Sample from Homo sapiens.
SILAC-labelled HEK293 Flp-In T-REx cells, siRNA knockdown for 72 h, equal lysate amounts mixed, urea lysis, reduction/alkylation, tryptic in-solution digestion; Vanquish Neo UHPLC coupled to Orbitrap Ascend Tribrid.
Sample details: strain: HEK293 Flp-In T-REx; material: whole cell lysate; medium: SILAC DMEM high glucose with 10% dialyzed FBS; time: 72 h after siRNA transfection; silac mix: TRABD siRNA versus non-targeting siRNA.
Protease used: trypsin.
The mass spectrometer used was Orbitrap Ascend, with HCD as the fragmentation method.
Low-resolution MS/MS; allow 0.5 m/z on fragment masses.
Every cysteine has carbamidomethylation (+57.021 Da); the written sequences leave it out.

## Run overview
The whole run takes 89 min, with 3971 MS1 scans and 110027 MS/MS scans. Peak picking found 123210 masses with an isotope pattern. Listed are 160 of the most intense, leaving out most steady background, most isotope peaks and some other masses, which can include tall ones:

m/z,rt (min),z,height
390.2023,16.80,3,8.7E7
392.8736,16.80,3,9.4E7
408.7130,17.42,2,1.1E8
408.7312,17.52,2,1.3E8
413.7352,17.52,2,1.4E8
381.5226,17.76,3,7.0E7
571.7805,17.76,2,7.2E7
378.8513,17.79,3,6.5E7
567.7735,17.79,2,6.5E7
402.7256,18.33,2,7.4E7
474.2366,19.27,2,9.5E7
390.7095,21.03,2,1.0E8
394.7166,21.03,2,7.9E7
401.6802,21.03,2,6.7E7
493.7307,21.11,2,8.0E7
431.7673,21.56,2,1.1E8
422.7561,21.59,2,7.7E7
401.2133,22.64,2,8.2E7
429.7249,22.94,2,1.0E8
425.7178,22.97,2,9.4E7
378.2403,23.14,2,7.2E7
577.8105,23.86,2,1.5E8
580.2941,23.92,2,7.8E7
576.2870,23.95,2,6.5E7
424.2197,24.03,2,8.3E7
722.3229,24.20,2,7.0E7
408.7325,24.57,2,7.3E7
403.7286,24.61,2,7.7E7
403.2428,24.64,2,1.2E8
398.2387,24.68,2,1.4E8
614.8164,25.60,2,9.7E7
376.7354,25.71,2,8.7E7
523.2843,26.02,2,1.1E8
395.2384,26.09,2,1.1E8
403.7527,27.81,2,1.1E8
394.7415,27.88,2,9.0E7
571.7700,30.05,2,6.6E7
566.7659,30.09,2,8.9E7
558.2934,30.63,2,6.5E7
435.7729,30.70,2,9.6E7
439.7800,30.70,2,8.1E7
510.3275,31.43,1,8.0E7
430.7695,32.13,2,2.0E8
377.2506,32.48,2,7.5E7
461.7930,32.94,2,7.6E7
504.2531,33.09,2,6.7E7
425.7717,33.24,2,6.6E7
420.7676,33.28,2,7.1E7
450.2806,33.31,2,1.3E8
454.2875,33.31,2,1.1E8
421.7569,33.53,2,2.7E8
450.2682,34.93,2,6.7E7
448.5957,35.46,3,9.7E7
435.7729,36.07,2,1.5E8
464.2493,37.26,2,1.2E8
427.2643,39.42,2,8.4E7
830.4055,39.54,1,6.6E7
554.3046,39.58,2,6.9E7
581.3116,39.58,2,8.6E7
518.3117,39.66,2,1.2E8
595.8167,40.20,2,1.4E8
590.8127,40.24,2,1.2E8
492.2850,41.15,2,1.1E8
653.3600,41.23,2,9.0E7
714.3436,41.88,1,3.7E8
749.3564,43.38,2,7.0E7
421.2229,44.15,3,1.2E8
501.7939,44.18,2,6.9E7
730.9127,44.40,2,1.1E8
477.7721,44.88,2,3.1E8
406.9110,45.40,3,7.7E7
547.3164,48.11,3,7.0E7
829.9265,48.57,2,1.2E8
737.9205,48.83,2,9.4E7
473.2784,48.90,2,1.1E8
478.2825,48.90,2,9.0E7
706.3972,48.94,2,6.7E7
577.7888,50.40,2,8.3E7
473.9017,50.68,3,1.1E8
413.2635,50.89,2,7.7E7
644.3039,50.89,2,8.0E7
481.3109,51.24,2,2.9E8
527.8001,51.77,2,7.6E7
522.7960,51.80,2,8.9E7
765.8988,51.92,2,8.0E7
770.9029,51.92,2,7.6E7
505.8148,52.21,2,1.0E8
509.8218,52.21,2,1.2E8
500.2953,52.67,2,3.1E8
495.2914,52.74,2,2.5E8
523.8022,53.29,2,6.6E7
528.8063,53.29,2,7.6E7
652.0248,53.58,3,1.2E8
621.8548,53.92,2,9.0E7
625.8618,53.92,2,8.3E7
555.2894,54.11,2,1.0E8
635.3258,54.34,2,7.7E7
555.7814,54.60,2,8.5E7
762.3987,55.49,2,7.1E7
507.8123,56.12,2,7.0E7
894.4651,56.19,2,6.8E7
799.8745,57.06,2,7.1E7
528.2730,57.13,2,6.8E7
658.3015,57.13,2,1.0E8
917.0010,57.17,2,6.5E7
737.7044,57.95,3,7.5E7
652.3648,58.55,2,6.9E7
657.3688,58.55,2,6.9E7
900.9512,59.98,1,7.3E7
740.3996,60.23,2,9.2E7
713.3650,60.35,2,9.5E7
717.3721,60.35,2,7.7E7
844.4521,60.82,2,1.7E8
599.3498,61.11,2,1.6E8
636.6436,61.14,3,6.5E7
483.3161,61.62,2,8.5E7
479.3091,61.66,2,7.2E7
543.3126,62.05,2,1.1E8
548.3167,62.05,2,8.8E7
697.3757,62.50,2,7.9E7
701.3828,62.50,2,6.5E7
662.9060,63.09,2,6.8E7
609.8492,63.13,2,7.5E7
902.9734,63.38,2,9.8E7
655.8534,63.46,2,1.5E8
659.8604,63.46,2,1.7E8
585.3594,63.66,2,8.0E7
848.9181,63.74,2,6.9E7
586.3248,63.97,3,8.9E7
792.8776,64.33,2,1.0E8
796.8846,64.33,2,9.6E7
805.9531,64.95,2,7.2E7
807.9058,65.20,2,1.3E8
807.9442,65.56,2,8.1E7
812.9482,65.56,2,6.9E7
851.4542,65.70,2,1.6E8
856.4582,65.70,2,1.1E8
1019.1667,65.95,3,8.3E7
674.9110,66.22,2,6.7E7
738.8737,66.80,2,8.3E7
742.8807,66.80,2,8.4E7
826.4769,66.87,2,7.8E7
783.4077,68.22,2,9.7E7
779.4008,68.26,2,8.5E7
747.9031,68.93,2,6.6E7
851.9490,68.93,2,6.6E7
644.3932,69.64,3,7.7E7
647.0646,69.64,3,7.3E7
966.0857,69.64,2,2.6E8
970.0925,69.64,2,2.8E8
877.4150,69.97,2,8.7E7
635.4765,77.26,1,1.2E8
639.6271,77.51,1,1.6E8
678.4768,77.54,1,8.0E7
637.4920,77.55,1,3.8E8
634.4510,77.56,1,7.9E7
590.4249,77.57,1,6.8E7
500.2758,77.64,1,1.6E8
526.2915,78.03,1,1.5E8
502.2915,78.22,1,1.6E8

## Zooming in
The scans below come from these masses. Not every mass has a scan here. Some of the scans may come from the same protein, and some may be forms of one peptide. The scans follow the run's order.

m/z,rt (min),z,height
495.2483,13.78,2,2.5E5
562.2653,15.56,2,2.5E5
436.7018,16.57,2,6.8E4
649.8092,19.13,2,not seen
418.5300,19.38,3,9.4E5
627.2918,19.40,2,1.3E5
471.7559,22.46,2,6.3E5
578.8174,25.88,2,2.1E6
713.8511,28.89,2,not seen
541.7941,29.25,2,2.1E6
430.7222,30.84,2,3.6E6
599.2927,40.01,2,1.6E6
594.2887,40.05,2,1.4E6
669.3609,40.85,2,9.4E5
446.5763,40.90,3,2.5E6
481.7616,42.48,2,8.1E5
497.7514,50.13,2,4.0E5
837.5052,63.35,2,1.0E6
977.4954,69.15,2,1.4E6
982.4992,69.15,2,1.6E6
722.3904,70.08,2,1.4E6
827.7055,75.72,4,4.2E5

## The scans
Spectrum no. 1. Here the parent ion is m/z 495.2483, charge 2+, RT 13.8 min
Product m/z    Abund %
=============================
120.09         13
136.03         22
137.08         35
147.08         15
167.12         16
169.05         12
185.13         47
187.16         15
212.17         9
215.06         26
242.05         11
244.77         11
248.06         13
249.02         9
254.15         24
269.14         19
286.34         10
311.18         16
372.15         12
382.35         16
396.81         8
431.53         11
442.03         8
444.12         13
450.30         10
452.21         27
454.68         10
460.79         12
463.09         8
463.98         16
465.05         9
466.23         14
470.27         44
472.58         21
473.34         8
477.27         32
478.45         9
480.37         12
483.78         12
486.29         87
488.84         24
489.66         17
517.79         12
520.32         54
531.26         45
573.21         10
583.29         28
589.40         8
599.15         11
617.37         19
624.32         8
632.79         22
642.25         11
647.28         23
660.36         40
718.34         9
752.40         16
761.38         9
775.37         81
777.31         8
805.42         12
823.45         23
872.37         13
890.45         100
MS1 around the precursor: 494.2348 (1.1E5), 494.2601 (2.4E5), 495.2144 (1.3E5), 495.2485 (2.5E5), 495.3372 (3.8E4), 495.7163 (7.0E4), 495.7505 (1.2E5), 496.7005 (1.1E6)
Peaks accounted for: 185.13 -> y1 +R(+10), 520.32 -> y4 +FTS, 823.45 -> y7 +STD, 254.15 -> b2 +R(+10)S, 470.27 -> b4 +TD, 617.37 -> b5 +F, 718.34 -> b6 +T, 805.42 -> b7 +S, 167.12 -> y1-18, 452.21 -> b4-18, 486.29 -> prec-18(2+), 120.09 -> imm(F)
Peptide call: R(+10)STDFTSR(+10) (prob. 99%)

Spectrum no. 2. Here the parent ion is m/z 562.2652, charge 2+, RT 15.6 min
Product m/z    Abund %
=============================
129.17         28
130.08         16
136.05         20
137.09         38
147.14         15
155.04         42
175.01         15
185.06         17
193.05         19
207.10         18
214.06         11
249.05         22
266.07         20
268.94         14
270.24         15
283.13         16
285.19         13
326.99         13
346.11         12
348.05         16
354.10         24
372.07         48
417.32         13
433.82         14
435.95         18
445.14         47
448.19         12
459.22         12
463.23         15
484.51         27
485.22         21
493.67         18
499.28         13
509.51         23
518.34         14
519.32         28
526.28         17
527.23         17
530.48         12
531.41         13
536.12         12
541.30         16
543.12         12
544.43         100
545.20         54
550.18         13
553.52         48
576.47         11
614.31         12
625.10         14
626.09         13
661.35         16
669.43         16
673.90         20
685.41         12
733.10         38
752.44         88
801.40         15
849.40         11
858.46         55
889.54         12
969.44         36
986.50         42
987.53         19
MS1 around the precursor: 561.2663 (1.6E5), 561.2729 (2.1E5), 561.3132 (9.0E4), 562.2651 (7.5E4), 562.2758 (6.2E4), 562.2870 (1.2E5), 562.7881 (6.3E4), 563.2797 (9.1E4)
Peaks accounted for: 155.04 -> y1 +K(+8), 283.13 -> y3 +AG, 526.28 -> y5 +QD, 752.44 -> y7 +PE, 889.54 -> y8 +H, 445.14 -> y8(2+), 372.07 -> b3 +SFH, 969.44 -> b9, 137.09 -> y1-18, 354.10 -> b3-18, 207.10 -> a2, 553.52 -> prec-18(2+)
Peptide call: SFHPEQDAGK(+8) (prob. 99%)

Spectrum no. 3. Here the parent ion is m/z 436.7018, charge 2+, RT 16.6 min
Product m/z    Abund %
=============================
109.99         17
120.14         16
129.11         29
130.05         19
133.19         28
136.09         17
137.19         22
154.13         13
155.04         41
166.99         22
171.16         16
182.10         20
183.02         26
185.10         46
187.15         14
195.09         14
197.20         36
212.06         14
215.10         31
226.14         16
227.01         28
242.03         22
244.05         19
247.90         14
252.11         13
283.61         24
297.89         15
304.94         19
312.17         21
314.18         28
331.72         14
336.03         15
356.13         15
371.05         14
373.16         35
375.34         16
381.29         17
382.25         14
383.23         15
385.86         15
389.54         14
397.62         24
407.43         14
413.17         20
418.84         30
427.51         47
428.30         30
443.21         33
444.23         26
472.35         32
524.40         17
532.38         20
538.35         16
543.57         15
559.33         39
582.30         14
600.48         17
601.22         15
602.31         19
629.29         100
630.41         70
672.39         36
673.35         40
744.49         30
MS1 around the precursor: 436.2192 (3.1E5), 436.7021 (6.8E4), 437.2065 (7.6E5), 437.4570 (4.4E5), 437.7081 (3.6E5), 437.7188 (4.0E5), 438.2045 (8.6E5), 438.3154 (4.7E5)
Peaks accounted for: 185.10 -> y1 +R(+10), 314.18 -> y2 +E, 629.29 -> y5 +LSD, 244.05 -> b2 +EN, 559.33 -> b5 +LSD, 226.14 -> b2-18, 227.01 -> b2-17, 427.51 -> prec-18(2+)
Peptide call: ENLSDER(+10) (prob. 90%)

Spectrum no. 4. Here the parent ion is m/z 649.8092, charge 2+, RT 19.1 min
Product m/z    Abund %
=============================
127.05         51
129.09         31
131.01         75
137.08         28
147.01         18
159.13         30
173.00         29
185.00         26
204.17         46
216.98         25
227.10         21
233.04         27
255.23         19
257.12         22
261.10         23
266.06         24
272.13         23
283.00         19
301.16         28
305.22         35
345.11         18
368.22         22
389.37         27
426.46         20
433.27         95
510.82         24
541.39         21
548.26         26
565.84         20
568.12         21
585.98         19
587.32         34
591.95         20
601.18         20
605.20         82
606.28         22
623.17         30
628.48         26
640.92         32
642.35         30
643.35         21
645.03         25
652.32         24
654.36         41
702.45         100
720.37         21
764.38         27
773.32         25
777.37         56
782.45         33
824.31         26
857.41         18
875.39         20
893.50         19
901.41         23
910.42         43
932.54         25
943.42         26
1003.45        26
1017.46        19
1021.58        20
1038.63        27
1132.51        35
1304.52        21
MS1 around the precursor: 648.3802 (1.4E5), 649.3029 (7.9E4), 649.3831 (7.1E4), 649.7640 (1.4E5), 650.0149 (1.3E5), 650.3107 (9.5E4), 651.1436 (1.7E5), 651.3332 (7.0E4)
Peaks accounted for: 283.00 -> y2 +QK(+8), 541.39 -> y4 +EE, 654.36 -> y5 +L, 782.45 -> y6 +Q, 910.42 -> y7 +Q, 1038.63 -> y8 +Q, 261.10 -> b2 +ME, 389.37 -> b3 +Q, 137.08 -> y1-18, 764.38 -> y6-18, 893.50 -> y7-17, 1021.58 -> y8-17, 233.04 -> a2, 640.92 -> prec-18(2+)
Peptide call: MEQQQLEEQK(+8) (prob. 99%)

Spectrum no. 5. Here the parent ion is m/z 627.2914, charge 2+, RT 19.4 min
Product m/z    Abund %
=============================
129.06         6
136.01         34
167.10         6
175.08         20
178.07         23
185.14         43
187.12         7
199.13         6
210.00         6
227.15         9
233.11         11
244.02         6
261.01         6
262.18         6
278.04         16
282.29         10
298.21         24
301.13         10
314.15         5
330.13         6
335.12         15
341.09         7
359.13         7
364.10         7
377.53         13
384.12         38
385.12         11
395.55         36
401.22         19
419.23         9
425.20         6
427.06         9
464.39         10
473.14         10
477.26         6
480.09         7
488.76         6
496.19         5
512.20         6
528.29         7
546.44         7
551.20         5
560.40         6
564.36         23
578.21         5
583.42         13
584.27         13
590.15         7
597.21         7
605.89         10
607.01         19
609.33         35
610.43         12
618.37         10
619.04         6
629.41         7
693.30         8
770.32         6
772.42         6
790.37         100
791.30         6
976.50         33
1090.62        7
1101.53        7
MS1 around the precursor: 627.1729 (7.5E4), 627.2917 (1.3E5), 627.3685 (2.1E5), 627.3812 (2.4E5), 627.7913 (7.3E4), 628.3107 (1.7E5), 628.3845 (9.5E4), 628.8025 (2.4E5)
Peaks accounted for: 185.14 -> y1 +R(+10), 314.15 -> y2 +E, 564.36 -> y4 +HI, 693.30 -> y5 +E, 790.37 -> y6 +P, 395.55 -> y6(2+), 976.50 -> y8 +GE, 488.76 -> y8(2+), 1090.62 -> y9 +N, 278.04 -> b2 +YN, 335.12 -> b3 +G, 464.39 -> b4 +E, 167.10 -> y1-18, 772.42 -> y6-18, 261.01 -> b2-17, 618.37 -> prec-18(2+), 791.30 -> y6 iso1
Peptide call: YNGEPEHIER(+10) (prob. 99%)

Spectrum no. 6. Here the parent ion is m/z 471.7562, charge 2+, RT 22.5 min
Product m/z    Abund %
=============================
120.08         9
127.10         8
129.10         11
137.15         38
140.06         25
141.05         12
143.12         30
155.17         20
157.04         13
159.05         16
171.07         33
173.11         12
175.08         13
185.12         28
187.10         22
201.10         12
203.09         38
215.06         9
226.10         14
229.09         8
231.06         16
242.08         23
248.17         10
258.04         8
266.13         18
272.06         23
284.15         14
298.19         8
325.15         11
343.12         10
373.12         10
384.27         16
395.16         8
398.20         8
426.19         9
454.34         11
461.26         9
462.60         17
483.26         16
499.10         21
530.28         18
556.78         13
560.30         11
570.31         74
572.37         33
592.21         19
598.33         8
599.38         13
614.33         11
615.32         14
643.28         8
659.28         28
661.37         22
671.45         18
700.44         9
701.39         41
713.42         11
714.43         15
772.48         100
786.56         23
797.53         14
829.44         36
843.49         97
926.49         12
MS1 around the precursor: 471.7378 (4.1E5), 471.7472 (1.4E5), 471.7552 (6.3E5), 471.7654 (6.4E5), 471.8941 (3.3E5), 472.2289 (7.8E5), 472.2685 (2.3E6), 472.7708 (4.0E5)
Peaks accounted for: 185.12 -> y1 +R(+10), 384.27 -> y3 +AQ, 483.26 -> y4 +V, 570.31 -> y5 +S, 701.39 -> y6 +M, 772.48 -> y7 +A, 843.49 -> y8 +A, 171.07 -> b2 +VA, 242.08 -> b3 +A, 373.12 -> b4 +M, 143.12 -> a2
Peptide call: VAAMSVAQR(+10) (prob. 99%)

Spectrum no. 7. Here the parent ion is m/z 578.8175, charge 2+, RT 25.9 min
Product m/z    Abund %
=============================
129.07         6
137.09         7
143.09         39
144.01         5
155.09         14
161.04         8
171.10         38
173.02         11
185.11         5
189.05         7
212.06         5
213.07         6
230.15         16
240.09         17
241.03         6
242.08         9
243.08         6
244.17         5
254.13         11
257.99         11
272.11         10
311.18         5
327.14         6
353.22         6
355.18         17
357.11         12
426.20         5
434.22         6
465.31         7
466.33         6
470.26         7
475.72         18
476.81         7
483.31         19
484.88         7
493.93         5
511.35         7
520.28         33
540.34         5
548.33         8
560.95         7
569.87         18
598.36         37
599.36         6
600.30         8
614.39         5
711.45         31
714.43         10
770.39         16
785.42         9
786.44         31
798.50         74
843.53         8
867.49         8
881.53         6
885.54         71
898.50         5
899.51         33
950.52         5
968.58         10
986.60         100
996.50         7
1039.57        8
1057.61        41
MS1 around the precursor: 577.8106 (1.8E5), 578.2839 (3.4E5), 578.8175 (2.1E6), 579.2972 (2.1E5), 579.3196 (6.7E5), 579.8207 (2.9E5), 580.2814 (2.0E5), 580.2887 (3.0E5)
Peaks accounted for: 155.09 -> y1 +K(+8), 355.18 -> y3 +TV, 483.31 -> y4 +Q, 598.36 -> y5 +D, 711.45 -> y6 +L, 798.50 -> y7 +S, 885.54 -> y8 +S, 986.60 -> y9 +T, 493.93 -> y9(2+), 1057.61 -> y10 +A, 171.10 -> b2 +VA, 272.11 -> b3 +T, 137.09 -> y1-18, 465.31 -> y4-18, 867.49 -> y8-18, 968.58 -> y9-18, 1039.57 -> y10-18, 785.42 -> b8-17, 143.09 -> a2, 254.13 -> b3-18 or y2, 569.87 -> prec-18(2+), 599.36 -> y5 iso1
Peptide call: VATSSLDQTVK(+8) (prob. 99%)

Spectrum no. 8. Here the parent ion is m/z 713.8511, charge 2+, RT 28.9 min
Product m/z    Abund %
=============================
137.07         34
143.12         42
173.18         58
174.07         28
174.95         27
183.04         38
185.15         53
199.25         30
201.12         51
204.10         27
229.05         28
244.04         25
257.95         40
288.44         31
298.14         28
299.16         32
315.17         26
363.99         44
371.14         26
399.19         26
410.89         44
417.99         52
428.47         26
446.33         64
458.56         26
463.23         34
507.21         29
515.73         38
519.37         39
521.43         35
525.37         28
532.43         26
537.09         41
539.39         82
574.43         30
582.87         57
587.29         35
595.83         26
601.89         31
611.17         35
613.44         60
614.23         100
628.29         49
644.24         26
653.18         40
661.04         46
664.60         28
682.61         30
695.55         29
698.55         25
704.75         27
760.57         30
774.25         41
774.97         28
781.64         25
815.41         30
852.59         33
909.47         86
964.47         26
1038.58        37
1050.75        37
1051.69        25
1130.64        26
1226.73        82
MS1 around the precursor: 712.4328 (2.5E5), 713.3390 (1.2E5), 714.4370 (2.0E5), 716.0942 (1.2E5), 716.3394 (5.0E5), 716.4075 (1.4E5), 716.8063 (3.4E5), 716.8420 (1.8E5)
Peaks accounted for: 185.15 -> y1 +R(+10), 298.14 -> y2 +L, 539.39 -> y4 +QL, 781.64 -> y6 +NQ, 909.47 -> y7 +Q, 1038.58 -> y8 +E, 229.05 -> b2 +EV, 521.43 -> y4-18, 371.14 -> b3-18, 628.29 -> b5-18, 201.12 -> a2, 704.75 -> prec-18(2+)
Peptide call: EVCEQNQQLLR(+10) (prob. 99%)

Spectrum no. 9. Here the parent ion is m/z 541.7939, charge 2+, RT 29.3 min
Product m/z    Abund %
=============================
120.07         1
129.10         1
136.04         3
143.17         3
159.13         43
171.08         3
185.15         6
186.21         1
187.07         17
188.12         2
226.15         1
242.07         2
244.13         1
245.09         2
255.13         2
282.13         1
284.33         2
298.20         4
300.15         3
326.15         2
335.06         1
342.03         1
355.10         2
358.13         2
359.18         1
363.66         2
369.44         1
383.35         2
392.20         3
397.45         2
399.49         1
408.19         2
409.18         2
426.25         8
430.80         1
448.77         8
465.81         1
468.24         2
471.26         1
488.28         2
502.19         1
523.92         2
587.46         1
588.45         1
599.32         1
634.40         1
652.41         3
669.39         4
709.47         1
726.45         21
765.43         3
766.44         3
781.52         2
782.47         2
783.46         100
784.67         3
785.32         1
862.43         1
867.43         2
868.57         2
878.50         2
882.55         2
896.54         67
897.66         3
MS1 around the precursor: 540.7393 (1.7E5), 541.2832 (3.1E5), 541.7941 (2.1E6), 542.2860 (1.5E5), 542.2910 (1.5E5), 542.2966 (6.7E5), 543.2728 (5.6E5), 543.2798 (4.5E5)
Peaks accounted for: 185.15 -> y1 +R(+10), 298.20 -> y2 +L, 426.25 -> y3 +Q, 669.39 -> y5 +QD, 726.45 -> y6 +G, 783.46 -> y7 +G, 392.20 -> y7(2+), 896.54 -> y8 +L, 448.77 -> y8(2+), 187.07 -> b2 +SV, 300.15 -> b3 +L, 652.41 -> y5-17, 765.43 -> y7-18, 766.44 -> y7-17, 159.13 -> a2, 897.66 -> y8 iso1
Peptide call: SVLGGQDQLR(+10) (prob. 99%)

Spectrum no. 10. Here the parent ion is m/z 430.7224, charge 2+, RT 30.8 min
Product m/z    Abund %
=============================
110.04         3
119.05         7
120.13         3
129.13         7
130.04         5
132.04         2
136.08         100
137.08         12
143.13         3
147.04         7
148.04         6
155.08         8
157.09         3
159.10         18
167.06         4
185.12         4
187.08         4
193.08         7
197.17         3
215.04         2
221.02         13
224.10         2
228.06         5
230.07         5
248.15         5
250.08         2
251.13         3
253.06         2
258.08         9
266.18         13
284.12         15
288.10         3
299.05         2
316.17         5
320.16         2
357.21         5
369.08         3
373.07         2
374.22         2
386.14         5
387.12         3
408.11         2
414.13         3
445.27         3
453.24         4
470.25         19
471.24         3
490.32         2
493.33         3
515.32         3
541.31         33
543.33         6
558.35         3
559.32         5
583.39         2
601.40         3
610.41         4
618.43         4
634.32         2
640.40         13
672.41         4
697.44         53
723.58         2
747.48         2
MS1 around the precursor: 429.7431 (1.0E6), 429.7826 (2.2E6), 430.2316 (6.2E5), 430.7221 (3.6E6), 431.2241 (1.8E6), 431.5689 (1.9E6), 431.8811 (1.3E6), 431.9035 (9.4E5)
Peaks accounted for: 155.08 -> y1 +K(+8), 284.12 -> y2 +E, 470.25 -> y3 +W, 541.31 -> y4 +A, 640.40 -> y5 +V, 697.44 -> y6 +G, 221.02 -> b2 +YG, 320.16 -> b3 +V, 266.18 -> y2-18, 453.24 -> y3-17, 559.32 -> b5-18, 193.08 -> a2, 159.10 -> imm(W), 471.24 -> y3 iso1
Peptide call: YGVAWEK(+8) (prob. 99%)

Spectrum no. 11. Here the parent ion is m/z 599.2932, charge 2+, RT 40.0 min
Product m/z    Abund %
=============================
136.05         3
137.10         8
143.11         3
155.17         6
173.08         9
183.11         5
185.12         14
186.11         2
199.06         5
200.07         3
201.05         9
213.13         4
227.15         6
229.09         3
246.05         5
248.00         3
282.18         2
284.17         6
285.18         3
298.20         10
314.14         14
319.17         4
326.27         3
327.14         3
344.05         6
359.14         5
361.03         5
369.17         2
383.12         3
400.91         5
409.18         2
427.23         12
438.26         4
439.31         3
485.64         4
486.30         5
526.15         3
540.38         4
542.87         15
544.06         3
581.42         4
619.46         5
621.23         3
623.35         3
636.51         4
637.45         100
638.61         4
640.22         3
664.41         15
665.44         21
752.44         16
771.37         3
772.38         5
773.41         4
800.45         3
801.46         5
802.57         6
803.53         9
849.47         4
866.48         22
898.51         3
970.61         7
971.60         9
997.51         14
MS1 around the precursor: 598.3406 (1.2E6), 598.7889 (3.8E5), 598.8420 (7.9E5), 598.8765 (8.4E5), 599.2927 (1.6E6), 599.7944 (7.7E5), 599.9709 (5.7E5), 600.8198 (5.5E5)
Peaks accounted for: 185.12 -> y1 +R(+10), 427.23 -> y3 +LE, 540.38 -> y4 +L, 637.45 -> y5 +P, 319.17 -> y5(2+), 752.44 -> y6 +D, 866.48 -> y7 +N, 997.51 -> y8 +M, 201.05 -> b2 +EA, 771.37 -> b7, 619.46 -> y5-18, 849.47 -> y7-17, 183.11 -> b2-18, 640.22 -> b6-18, 173.08 -> a2, 314.14 -> y2 or b3-18, 638.61 -> y5 iso1
Peptide call: EAMNDPLLER(+10) (prob. 99%)

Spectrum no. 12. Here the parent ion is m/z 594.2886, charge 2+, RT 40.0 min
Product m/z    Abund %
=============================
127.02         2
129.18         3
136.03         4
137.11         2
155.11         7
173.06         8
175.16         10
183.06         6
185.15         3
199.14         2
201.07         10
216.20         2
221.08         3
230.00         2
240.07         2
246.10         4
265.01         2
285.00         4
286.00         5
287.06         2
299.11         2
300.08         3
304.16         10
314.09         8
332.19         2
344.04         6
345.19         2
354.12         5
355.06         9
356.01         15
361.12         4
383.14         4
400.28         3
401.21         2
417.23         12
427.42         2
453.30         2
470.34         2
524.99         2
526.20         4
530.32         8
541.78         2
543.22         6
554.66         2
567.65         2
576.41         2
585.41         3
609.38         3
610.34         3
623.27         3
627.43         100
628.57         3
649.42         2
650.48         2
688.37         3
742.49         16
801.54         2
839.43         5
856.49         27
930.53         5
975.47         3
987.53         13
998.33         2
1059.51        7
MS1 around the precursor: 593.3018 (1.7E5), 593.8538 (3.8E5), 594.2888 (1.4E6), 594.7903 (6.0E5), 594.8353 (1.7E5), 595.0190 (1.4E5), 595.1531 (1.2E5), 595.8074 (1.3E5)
Against scan 11, the neutral mass is about 10.01 Da lighter. The peaks in common include scan 11's b2. Shifted by that mass: that scan's y1 to 175.16, y3 to 417.23, y4 to 530.32, y5 to 627.43, y6 to 742.49.
Peaks accounted for: 175.16 -> y1 +R, 417.23 -> y3 +LE, 530.32 -> y4 +L, 627.43 -> y5 +P, 742.49 -> y6 +D, 856.49 -> y7 +N, 987.53 -> y8 +M, 201.07 -> b2 +EA, 332.19 -> b3 +M, 400.28 -> y3-17, 609.38 -> y5-18, 610.34 -> y5-17, 839.43 -> y7-17, 183.06 -> b2-18, 314.09 -> b3-18, 543.22 -> b5-18, 173.06 -> a2, 304.16 -> y2 or a3, 585.41 -> prec-18(2+), 628.57 -> y5 iso1
Peptide call: EAMNDPLLER (prob. 99%)

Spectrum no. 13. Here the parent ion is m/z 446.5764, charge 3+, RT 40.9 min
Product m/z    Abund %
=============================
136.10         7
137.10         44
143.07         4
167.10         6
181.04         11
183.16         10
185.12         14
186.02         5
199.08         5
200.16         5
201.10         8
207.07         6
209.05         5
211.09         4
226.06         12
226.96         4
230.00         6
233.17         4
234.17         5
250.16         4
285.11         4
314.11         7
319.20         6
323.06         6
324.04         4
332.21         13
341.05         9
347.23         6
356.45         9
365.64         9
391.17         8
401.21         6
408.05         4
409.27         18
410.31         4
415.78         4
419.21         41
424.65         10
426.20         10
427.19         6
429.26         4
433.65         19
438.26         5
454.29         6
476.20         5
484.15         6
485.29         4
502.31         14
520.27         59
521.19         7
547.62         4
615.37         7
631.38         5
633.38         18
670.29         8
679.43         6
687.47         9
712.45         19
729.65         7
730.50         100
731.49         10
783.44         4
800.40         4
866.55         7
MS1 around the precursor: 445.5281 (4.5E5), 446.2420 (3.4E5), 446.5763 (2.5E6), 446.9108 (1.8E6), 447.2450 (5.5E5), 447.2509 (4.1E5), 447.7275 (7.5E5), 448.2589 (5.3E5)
Peaks accounted for: 185.12 -> y1 +R(+10), 332.21 -> y2 +F, 419.21 -> y3 +S, 520.27 -> y4 +T, 633.38 -> y5 +L, 730.50 -> y6 +P, 866.55 -> y7 +K(+8), 433.65 -> y7(2+), 502.31 -> y4-18, 615.37 -> y5-18, 712.45 -> y6-18, 226.06 -> b2-18, 341.05 -> b3-18, 454.29 -> b4-18, 800.40 -> b7-18, 365.64 -> y6(2+) or y9(3+), 521.19 -> y4 iso1, 731.49 -> y6 iso1
Peptide call: ENDIK(+8)PLTSFR(+10) (prob. 99%)

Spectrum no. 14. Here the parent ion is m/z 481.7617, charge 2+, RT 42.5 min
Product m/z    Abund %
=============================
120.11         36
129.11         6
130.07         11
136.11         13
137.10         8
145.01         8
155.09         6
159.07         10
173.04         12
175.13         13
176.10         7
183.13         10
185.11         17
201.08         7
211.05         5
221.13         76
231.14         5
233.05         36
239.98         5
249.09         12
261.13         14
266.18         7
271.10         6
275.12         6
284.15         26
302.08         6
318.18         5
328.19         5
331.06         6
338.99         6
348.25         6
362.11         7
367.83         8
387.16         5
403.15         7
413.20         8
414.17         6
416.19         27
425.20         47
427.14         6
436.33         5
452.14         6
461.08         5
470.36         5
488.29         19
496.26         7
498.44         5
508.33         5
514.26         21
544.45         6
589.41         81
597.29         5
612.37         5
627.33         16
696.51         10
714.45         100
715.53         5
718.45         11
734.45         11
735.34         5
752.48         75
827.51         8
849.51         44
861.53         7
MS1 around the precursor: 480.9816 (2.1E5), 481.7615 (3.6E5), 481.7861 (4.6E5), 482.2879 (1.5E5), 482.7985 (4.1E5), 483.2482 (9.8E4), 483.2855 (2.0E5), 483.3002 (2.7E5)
Peaks accounted for: 185.11 -> y1 +R(+10), 284.15 -> y2 +V, 413.20 -> y3 +E, 514.26 -> y4 +T, 627.33 -> y5 +L, 714.45 -> y6 +S, 861.53 -> y7 +F, 249.09 -> b2 +TF, 266.18 -> y2-18, 496.26 -> y4-18, 231.14 -> b2-18, 318.18 -> b3-18, 221.13 -> a2, 120.11 -> imm(F), 715.53 -> y6 iso1
Peptide call: TFSLTEVR(+10) (prob. 99%)

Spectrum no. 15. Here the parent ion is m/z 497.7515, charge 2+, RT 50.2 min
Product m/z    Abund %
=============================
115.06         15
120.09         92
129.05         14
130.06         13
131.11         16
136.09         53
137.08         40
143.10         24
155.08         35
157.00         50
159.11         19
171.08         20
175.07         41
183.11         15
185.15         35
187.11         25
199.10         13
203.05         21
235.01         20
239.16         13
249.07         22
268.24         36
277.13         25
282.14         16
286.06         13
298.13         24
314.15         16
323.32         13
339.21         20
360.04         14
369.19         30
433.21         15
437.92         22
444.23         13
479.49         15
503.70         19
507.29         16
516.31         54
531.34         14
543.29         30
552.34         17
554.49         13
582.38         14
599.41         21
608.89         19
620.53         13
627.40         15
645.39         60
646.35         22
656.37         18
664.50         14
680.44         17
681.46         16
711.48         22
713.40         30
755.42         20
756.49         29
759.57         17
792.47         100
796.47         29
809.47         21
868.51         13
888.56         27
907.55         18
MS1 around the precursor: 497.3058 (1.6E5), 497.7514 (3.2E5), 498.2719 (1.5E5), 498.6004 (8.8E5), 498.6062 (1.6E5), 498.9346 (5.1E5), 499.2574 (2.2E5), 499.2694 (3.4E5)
Peaks accounted for: 155.08 -> y1 +K(+8), 268.24 -> y2 +L, 369.19 -> y3 +T, 516.31 -> y4 +F, 645.39 -> y5 +E, 323.32 -> y5(2+), 792.47 -> y6 +F, 907.55 -> y7 +D, 203.05 -> b2 +SD, 627.40 -> y5-18, 185.15 -> b2-18, 175.07 -> a2, 120.09 -> imm(F), 646.35 -> y5 iso1
Peptide call: SDFEFTLK(+8) (prob. 99%)

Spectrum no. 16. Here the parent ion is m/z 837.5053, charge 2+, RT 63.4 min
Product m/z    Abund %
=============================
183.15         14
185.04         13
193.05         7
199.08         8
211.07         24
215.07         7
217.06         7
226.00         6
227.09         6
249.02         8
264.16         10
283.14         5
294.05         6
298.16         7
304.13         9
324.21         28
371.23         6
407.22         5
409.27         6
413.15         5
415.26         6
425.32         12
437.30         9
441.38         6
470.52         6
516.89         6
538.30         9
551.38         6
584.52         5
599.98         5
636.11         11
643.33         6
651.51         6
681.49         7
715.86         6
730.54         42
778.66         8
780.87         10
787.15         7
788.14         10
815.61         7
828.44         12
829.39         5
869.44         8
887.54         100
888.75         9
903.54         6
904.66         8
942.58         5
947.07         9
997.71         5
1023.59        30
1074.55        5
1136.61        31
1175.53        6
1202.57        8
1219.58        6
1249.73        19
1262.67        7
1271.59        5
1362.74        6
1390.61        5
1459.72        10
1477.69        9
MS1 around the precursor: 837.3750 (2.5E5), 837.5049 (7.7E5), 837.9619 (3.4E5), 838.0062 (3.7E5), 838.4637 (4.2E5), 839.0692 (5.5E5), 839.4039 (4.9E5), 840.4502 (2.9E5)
Peaks accounted for: 185.04 -> y1 +R(+10), 643.33 -> y6, 887.54 -> y8 +PF, 1023.59 -> y9 +K(+8), 1136.61 -> y10 +L, 1249.73 -> y11 +I, 1362.74 -> y12 +L, 1459.72 -> y13 +P, 730.54 -> y13(2+), 780.87 -> y14(2+) +T, 215.07 -> b2 +LT, 425.32 -> b4 +PL, 538.30 -> b5 +I, 651.51 -> b6 +L, 1202.57 -> b11, 869.44 -> y8-18, 294.05 -> b3-18, 407.22 -> b4-18, 1271.59 -> b12-18, 828.44 -> prec-18(2+)
Peptide call: LTPLILK(+8)PFGNSISR(+10) (prob. 99%)

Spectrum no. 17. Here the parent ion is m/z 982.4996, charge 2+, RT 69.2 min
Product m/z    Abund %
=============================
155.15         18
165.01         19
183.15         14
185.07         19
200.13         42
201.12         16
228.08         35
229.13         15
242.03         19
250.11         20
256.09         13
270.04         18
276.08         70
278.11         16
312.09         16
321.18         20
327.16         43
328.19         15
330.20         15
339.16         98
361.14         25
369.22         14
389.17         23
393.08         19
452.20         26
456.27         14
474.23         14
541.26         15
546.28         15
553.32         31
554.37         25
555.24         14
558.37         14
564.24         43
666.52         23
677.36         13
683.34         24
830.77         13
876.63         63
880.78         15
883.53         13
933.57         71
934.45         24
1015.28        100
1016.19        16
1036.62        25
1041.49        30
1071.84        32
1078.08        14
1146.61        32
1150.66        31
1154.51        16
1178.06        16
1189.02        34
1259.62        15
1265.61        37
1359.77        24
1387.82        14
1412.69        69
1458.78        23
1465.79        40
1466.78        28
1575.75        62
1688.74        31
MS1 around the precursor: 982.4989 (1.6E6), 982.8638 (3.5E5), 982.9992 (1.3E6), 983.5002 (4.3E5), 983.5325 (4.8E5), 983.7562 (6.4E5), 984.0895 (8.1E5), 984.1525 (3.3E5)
Peaks accounted for: 185.07 -> y1 +R(+10), 242.03 -> y2 +G, 339.16 -> y3 +P, 452.20 -> y4 +I, 553.32 -> y5 +T, 666.52 -> y6 +L, 876.63 -> y8 +PL, 1036.62 -> y9 +C, 1150.66 -> y10 +N, 1265.61 -> y11 +D, 1412.69 -> y12 +F, 1575.75 -> y13 +Y, 1688.74 -> y14 +I, 276.08 -> b2 +FQ, 389.17 -> b3 +I, 321.18 -> y3-18, 361.14 -> a3
Peptide call: FQIYFDNCPLLTIPGR(+10) (prob. 99%)

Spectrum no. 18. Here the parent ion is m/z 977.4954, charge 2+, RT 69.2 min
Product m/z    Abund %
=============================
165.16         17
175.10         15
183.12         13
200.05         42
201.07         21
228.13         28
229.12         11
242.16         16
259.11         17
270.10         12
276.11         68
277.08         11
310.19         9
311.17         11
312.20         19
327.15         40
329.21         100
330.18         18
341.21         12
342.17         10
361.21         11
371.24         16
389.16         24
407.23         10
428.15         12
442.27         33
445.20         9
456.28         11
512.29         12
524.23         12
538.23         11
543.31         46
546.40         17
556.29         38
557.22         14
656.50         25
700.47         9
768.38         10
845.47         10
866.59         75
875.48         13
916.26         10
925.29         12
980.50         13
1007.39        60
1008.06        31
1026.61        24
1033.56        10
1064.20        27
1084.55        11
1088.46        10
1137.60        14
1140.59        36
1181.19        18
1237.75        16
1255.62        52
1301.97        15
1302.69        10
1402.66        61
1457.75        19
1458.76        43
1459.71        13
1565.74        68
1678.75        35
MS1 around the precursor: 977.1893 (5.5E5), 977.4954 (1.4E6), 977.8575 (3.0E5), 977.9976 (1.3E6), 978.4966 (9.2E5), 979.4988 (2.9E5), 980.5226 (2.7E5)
Against scan 17, the neutral mass is about 10.01 Da lighter. Recurring here: that scan's b2 and b3. Moved by the same mass: scan 17's y1 to 175.10, y3 to 329.21, y4 to 442.27, y5 to 543.31, y6 to 656.50.
Peaks accounted for: 175.10 -> y1 +R, 329.21 -> y3 +PG, 442.27 -> y4 +I, 543.31 -> y5 +T, 656.50 -> y6 +L, 866.59 -> y8 +PL, 1026.61 -> y9 +C, 1140.59 -> y10 +N, 1255.62 -> y11 +D, 1402.66 -> y12 +F, 1565.74 -> y13 +Y, 1678.75 -> y14 +I, 276.11 -> b2 +FQ, 389.16 -> b3 +I, 1088.46 -> b8, 311.17 -> y3-18, 312.20 -> y3-17, 259.11 -> b2-17, 371.24 -> b3-18, 361.21 -> a3, 524.23 -> a4
Peptide call: FQIYFDNCPLLTIPGR (prob. 99%)

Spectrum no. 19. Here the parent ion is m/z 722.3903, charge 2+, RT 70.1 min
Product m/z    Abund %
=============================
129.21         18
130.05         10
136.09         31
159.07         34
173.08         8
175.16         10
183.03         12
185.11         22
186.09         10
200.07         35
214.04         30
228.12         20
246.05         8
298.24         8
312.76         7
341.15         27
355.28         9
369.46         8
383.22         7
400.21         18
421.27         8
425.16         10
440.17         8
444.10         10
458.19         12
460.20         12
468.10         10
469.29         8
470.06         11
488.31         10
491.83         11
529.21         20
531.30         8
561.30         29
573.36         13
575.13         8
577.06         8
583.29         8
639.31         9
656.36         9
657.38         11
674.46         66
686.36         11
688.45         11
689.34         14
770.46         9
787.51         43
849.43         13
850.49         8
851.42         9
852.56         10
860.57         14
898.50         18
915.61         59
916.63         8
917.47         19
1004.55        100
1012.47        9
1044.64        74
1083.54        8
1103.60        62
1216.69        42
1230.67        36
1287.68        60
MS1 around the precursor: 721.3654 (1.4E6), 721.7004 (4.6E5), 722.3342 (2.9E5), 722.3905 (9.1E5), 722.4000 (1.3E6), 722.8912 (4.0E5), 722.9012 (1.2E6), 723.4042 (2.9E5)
Peaks accounted for: 185.11 -> y1 +R(+10), 488.31 -> y4 +GFV, 674.46 -> y5 +W, 860.57 -> y6 +W, 917.47 -> y7 +G, 1004.55 -> y8 +S, 1103.60 -> y9 +V, 1216.69 -> y10 +L, 228.12 -> b2 +NL, 341.15 -> b3 +L, 440.17 -> b4 +V, 770.46 -> b7 +SGW, 656.36 -> y5-18, 657.38 -> y5-17, 200.07 -> a2, 159.07 -> imm(W)
Peptide call: NLLVSGWWGFVR(+10) (prob. 99%)

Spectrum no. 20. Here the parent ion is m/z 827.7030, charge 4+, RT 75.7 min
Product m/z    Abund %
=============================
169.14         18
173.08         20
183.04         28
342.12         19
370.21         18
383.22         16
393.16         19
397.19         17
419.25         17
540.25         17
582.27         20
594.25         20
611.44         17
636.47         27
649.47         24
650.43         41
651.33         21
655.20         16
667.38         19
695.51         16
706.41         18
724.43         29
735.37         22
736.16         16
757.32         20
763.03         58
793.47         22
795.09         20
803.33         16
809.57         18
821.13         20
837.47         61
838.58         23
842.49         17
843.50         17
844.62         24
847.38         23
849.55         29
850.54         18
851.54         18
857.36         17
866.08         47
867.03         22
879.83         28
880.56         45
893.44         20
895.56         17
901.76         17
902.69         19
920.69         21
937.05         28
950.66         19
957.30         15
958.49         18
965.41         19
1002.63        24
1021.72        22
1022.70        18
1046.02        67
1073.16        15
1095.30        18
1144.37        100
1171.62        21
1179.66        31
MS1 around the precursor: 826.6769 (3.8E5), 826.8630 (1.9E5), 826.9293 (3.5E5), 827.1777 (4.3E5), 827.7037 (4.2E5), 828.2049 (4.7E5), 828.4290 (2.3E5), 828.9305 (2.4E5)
Peaks accounted for: 650.43 -> y5, 793.47 -> y13(2+), 880.56 -> y15(2+) +SS, 937.05 -> y16(2+) +L, 1002.63 -> y17(2+) +M, 1046.02 -> y18(2+) +S, 1144.37 -> y20(2+) +PV, 1179.66 -> y21(2+) +A, 540.25 -> b6, 611.44 -> b7 +A, 724.43 -> b8 +I, 837.47 -> b9 +L, 950.66 -> b10 +L, 1021.72 -> b11 +A, 842.49 -> y7-18, 594.25 -> b7-17, 706.41 -> b8-18, 763.03 -> y20(3+) or y6, 809.57 -> b17-18(2+) or a9, 651.33 -> y5 iso1, 838.58 -> b9 iso1, 1022.70 -> b11 iso1
Peptide call: GPVTNAAILLAPVSMLSSDFR(+10)PSLPLPHFNK(+8) (prob. 99%)

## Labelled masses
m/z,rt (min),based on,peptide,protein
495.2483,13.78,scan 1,R(+10)STDFTSR(+10),DHX15
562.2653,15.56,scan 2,SFHPEQDAGK(+8),WDR18
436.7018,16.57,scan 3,ENLSDER(+10),UPF3B
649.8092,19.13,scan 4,MEQQQLEEQK(+8),HELLS
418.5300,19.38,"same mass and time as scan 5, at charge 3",YNGEPEHIER(+10),LBR
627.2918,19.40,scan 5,YNGEPEHIER(+10),LBR
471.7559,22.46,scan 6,VAAMSVAQR(+10),DHX15
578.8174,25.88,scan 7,VATSSLDQTVK(+8),WDR18
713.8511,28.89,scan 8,EVCEQNQQLLR(+10),KIF4A
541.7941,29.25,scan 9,SVLGGQDQLR(+10),WDR18
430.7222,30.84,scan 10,YGVAWEK(+8),LBR
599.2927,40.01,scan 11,EAMNDPLLER(+10),DHX15
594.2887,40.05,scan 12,EAMNDPLLER,DHX15
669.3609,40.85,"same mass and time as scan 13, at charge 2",ENDIK(+8)PLTSFR(+10),LBR
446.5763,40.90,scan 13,ENDIK(+8)PLTSFR(+10),LBR
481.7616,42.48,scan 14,TFSLTEVR(+10),KIF4A
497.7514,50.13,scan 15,SDFEFTLK(+8),KIF4A (or a close relative)
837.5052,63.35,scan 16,LTPLILK(+8)PFGNSISR(+10),LBR
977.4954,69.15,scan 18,FQIYFDNCPLLTIPGR,DHX15
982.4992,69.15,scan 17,FQIYFDNCPLLTIPGR(+10),DHX15
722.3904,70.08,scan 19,NLLVSGWWGFVR(+10),LBR
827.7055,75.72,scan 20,GPVTNAAILLAPVSMLSSDFR(+10)PSLPLPHFNK(+8),WDR18

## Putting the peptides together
- Scans 1, 6, 11, 12, 17 and 18: 4 peptides of ATP-dependent RNA helicase DHX15 (DHX15, O43143). These scans cover residues 196-204, 244-253, 300-315 and 676-683 of its 795 residues.
- Scans 2, 7, 9 and 20: 4 peptides of WD repeat-containing protein 18 (WDR18, Q9BV38). These scans cover residues 189-199, 254-263, 311-341 and 390-399 of its 432 residues.
- Scans 5, 10, 13, 16 and 19: 5 peptides of Delta(14)-sterol reductase LBR (LBR, Q14739). These scans cover residues 51-61, 117-141, 533-544 and 595-601 of its 615 residues.
- Scans 8, 14 and 15: 3 peptides of Chromosome-associated kinesin KIF4A (KIF4A, O95239). These scans cover residues 130-137, 799-806 and 975-985 of its 1232 residues. 1 of the peptides could also come from a close relative.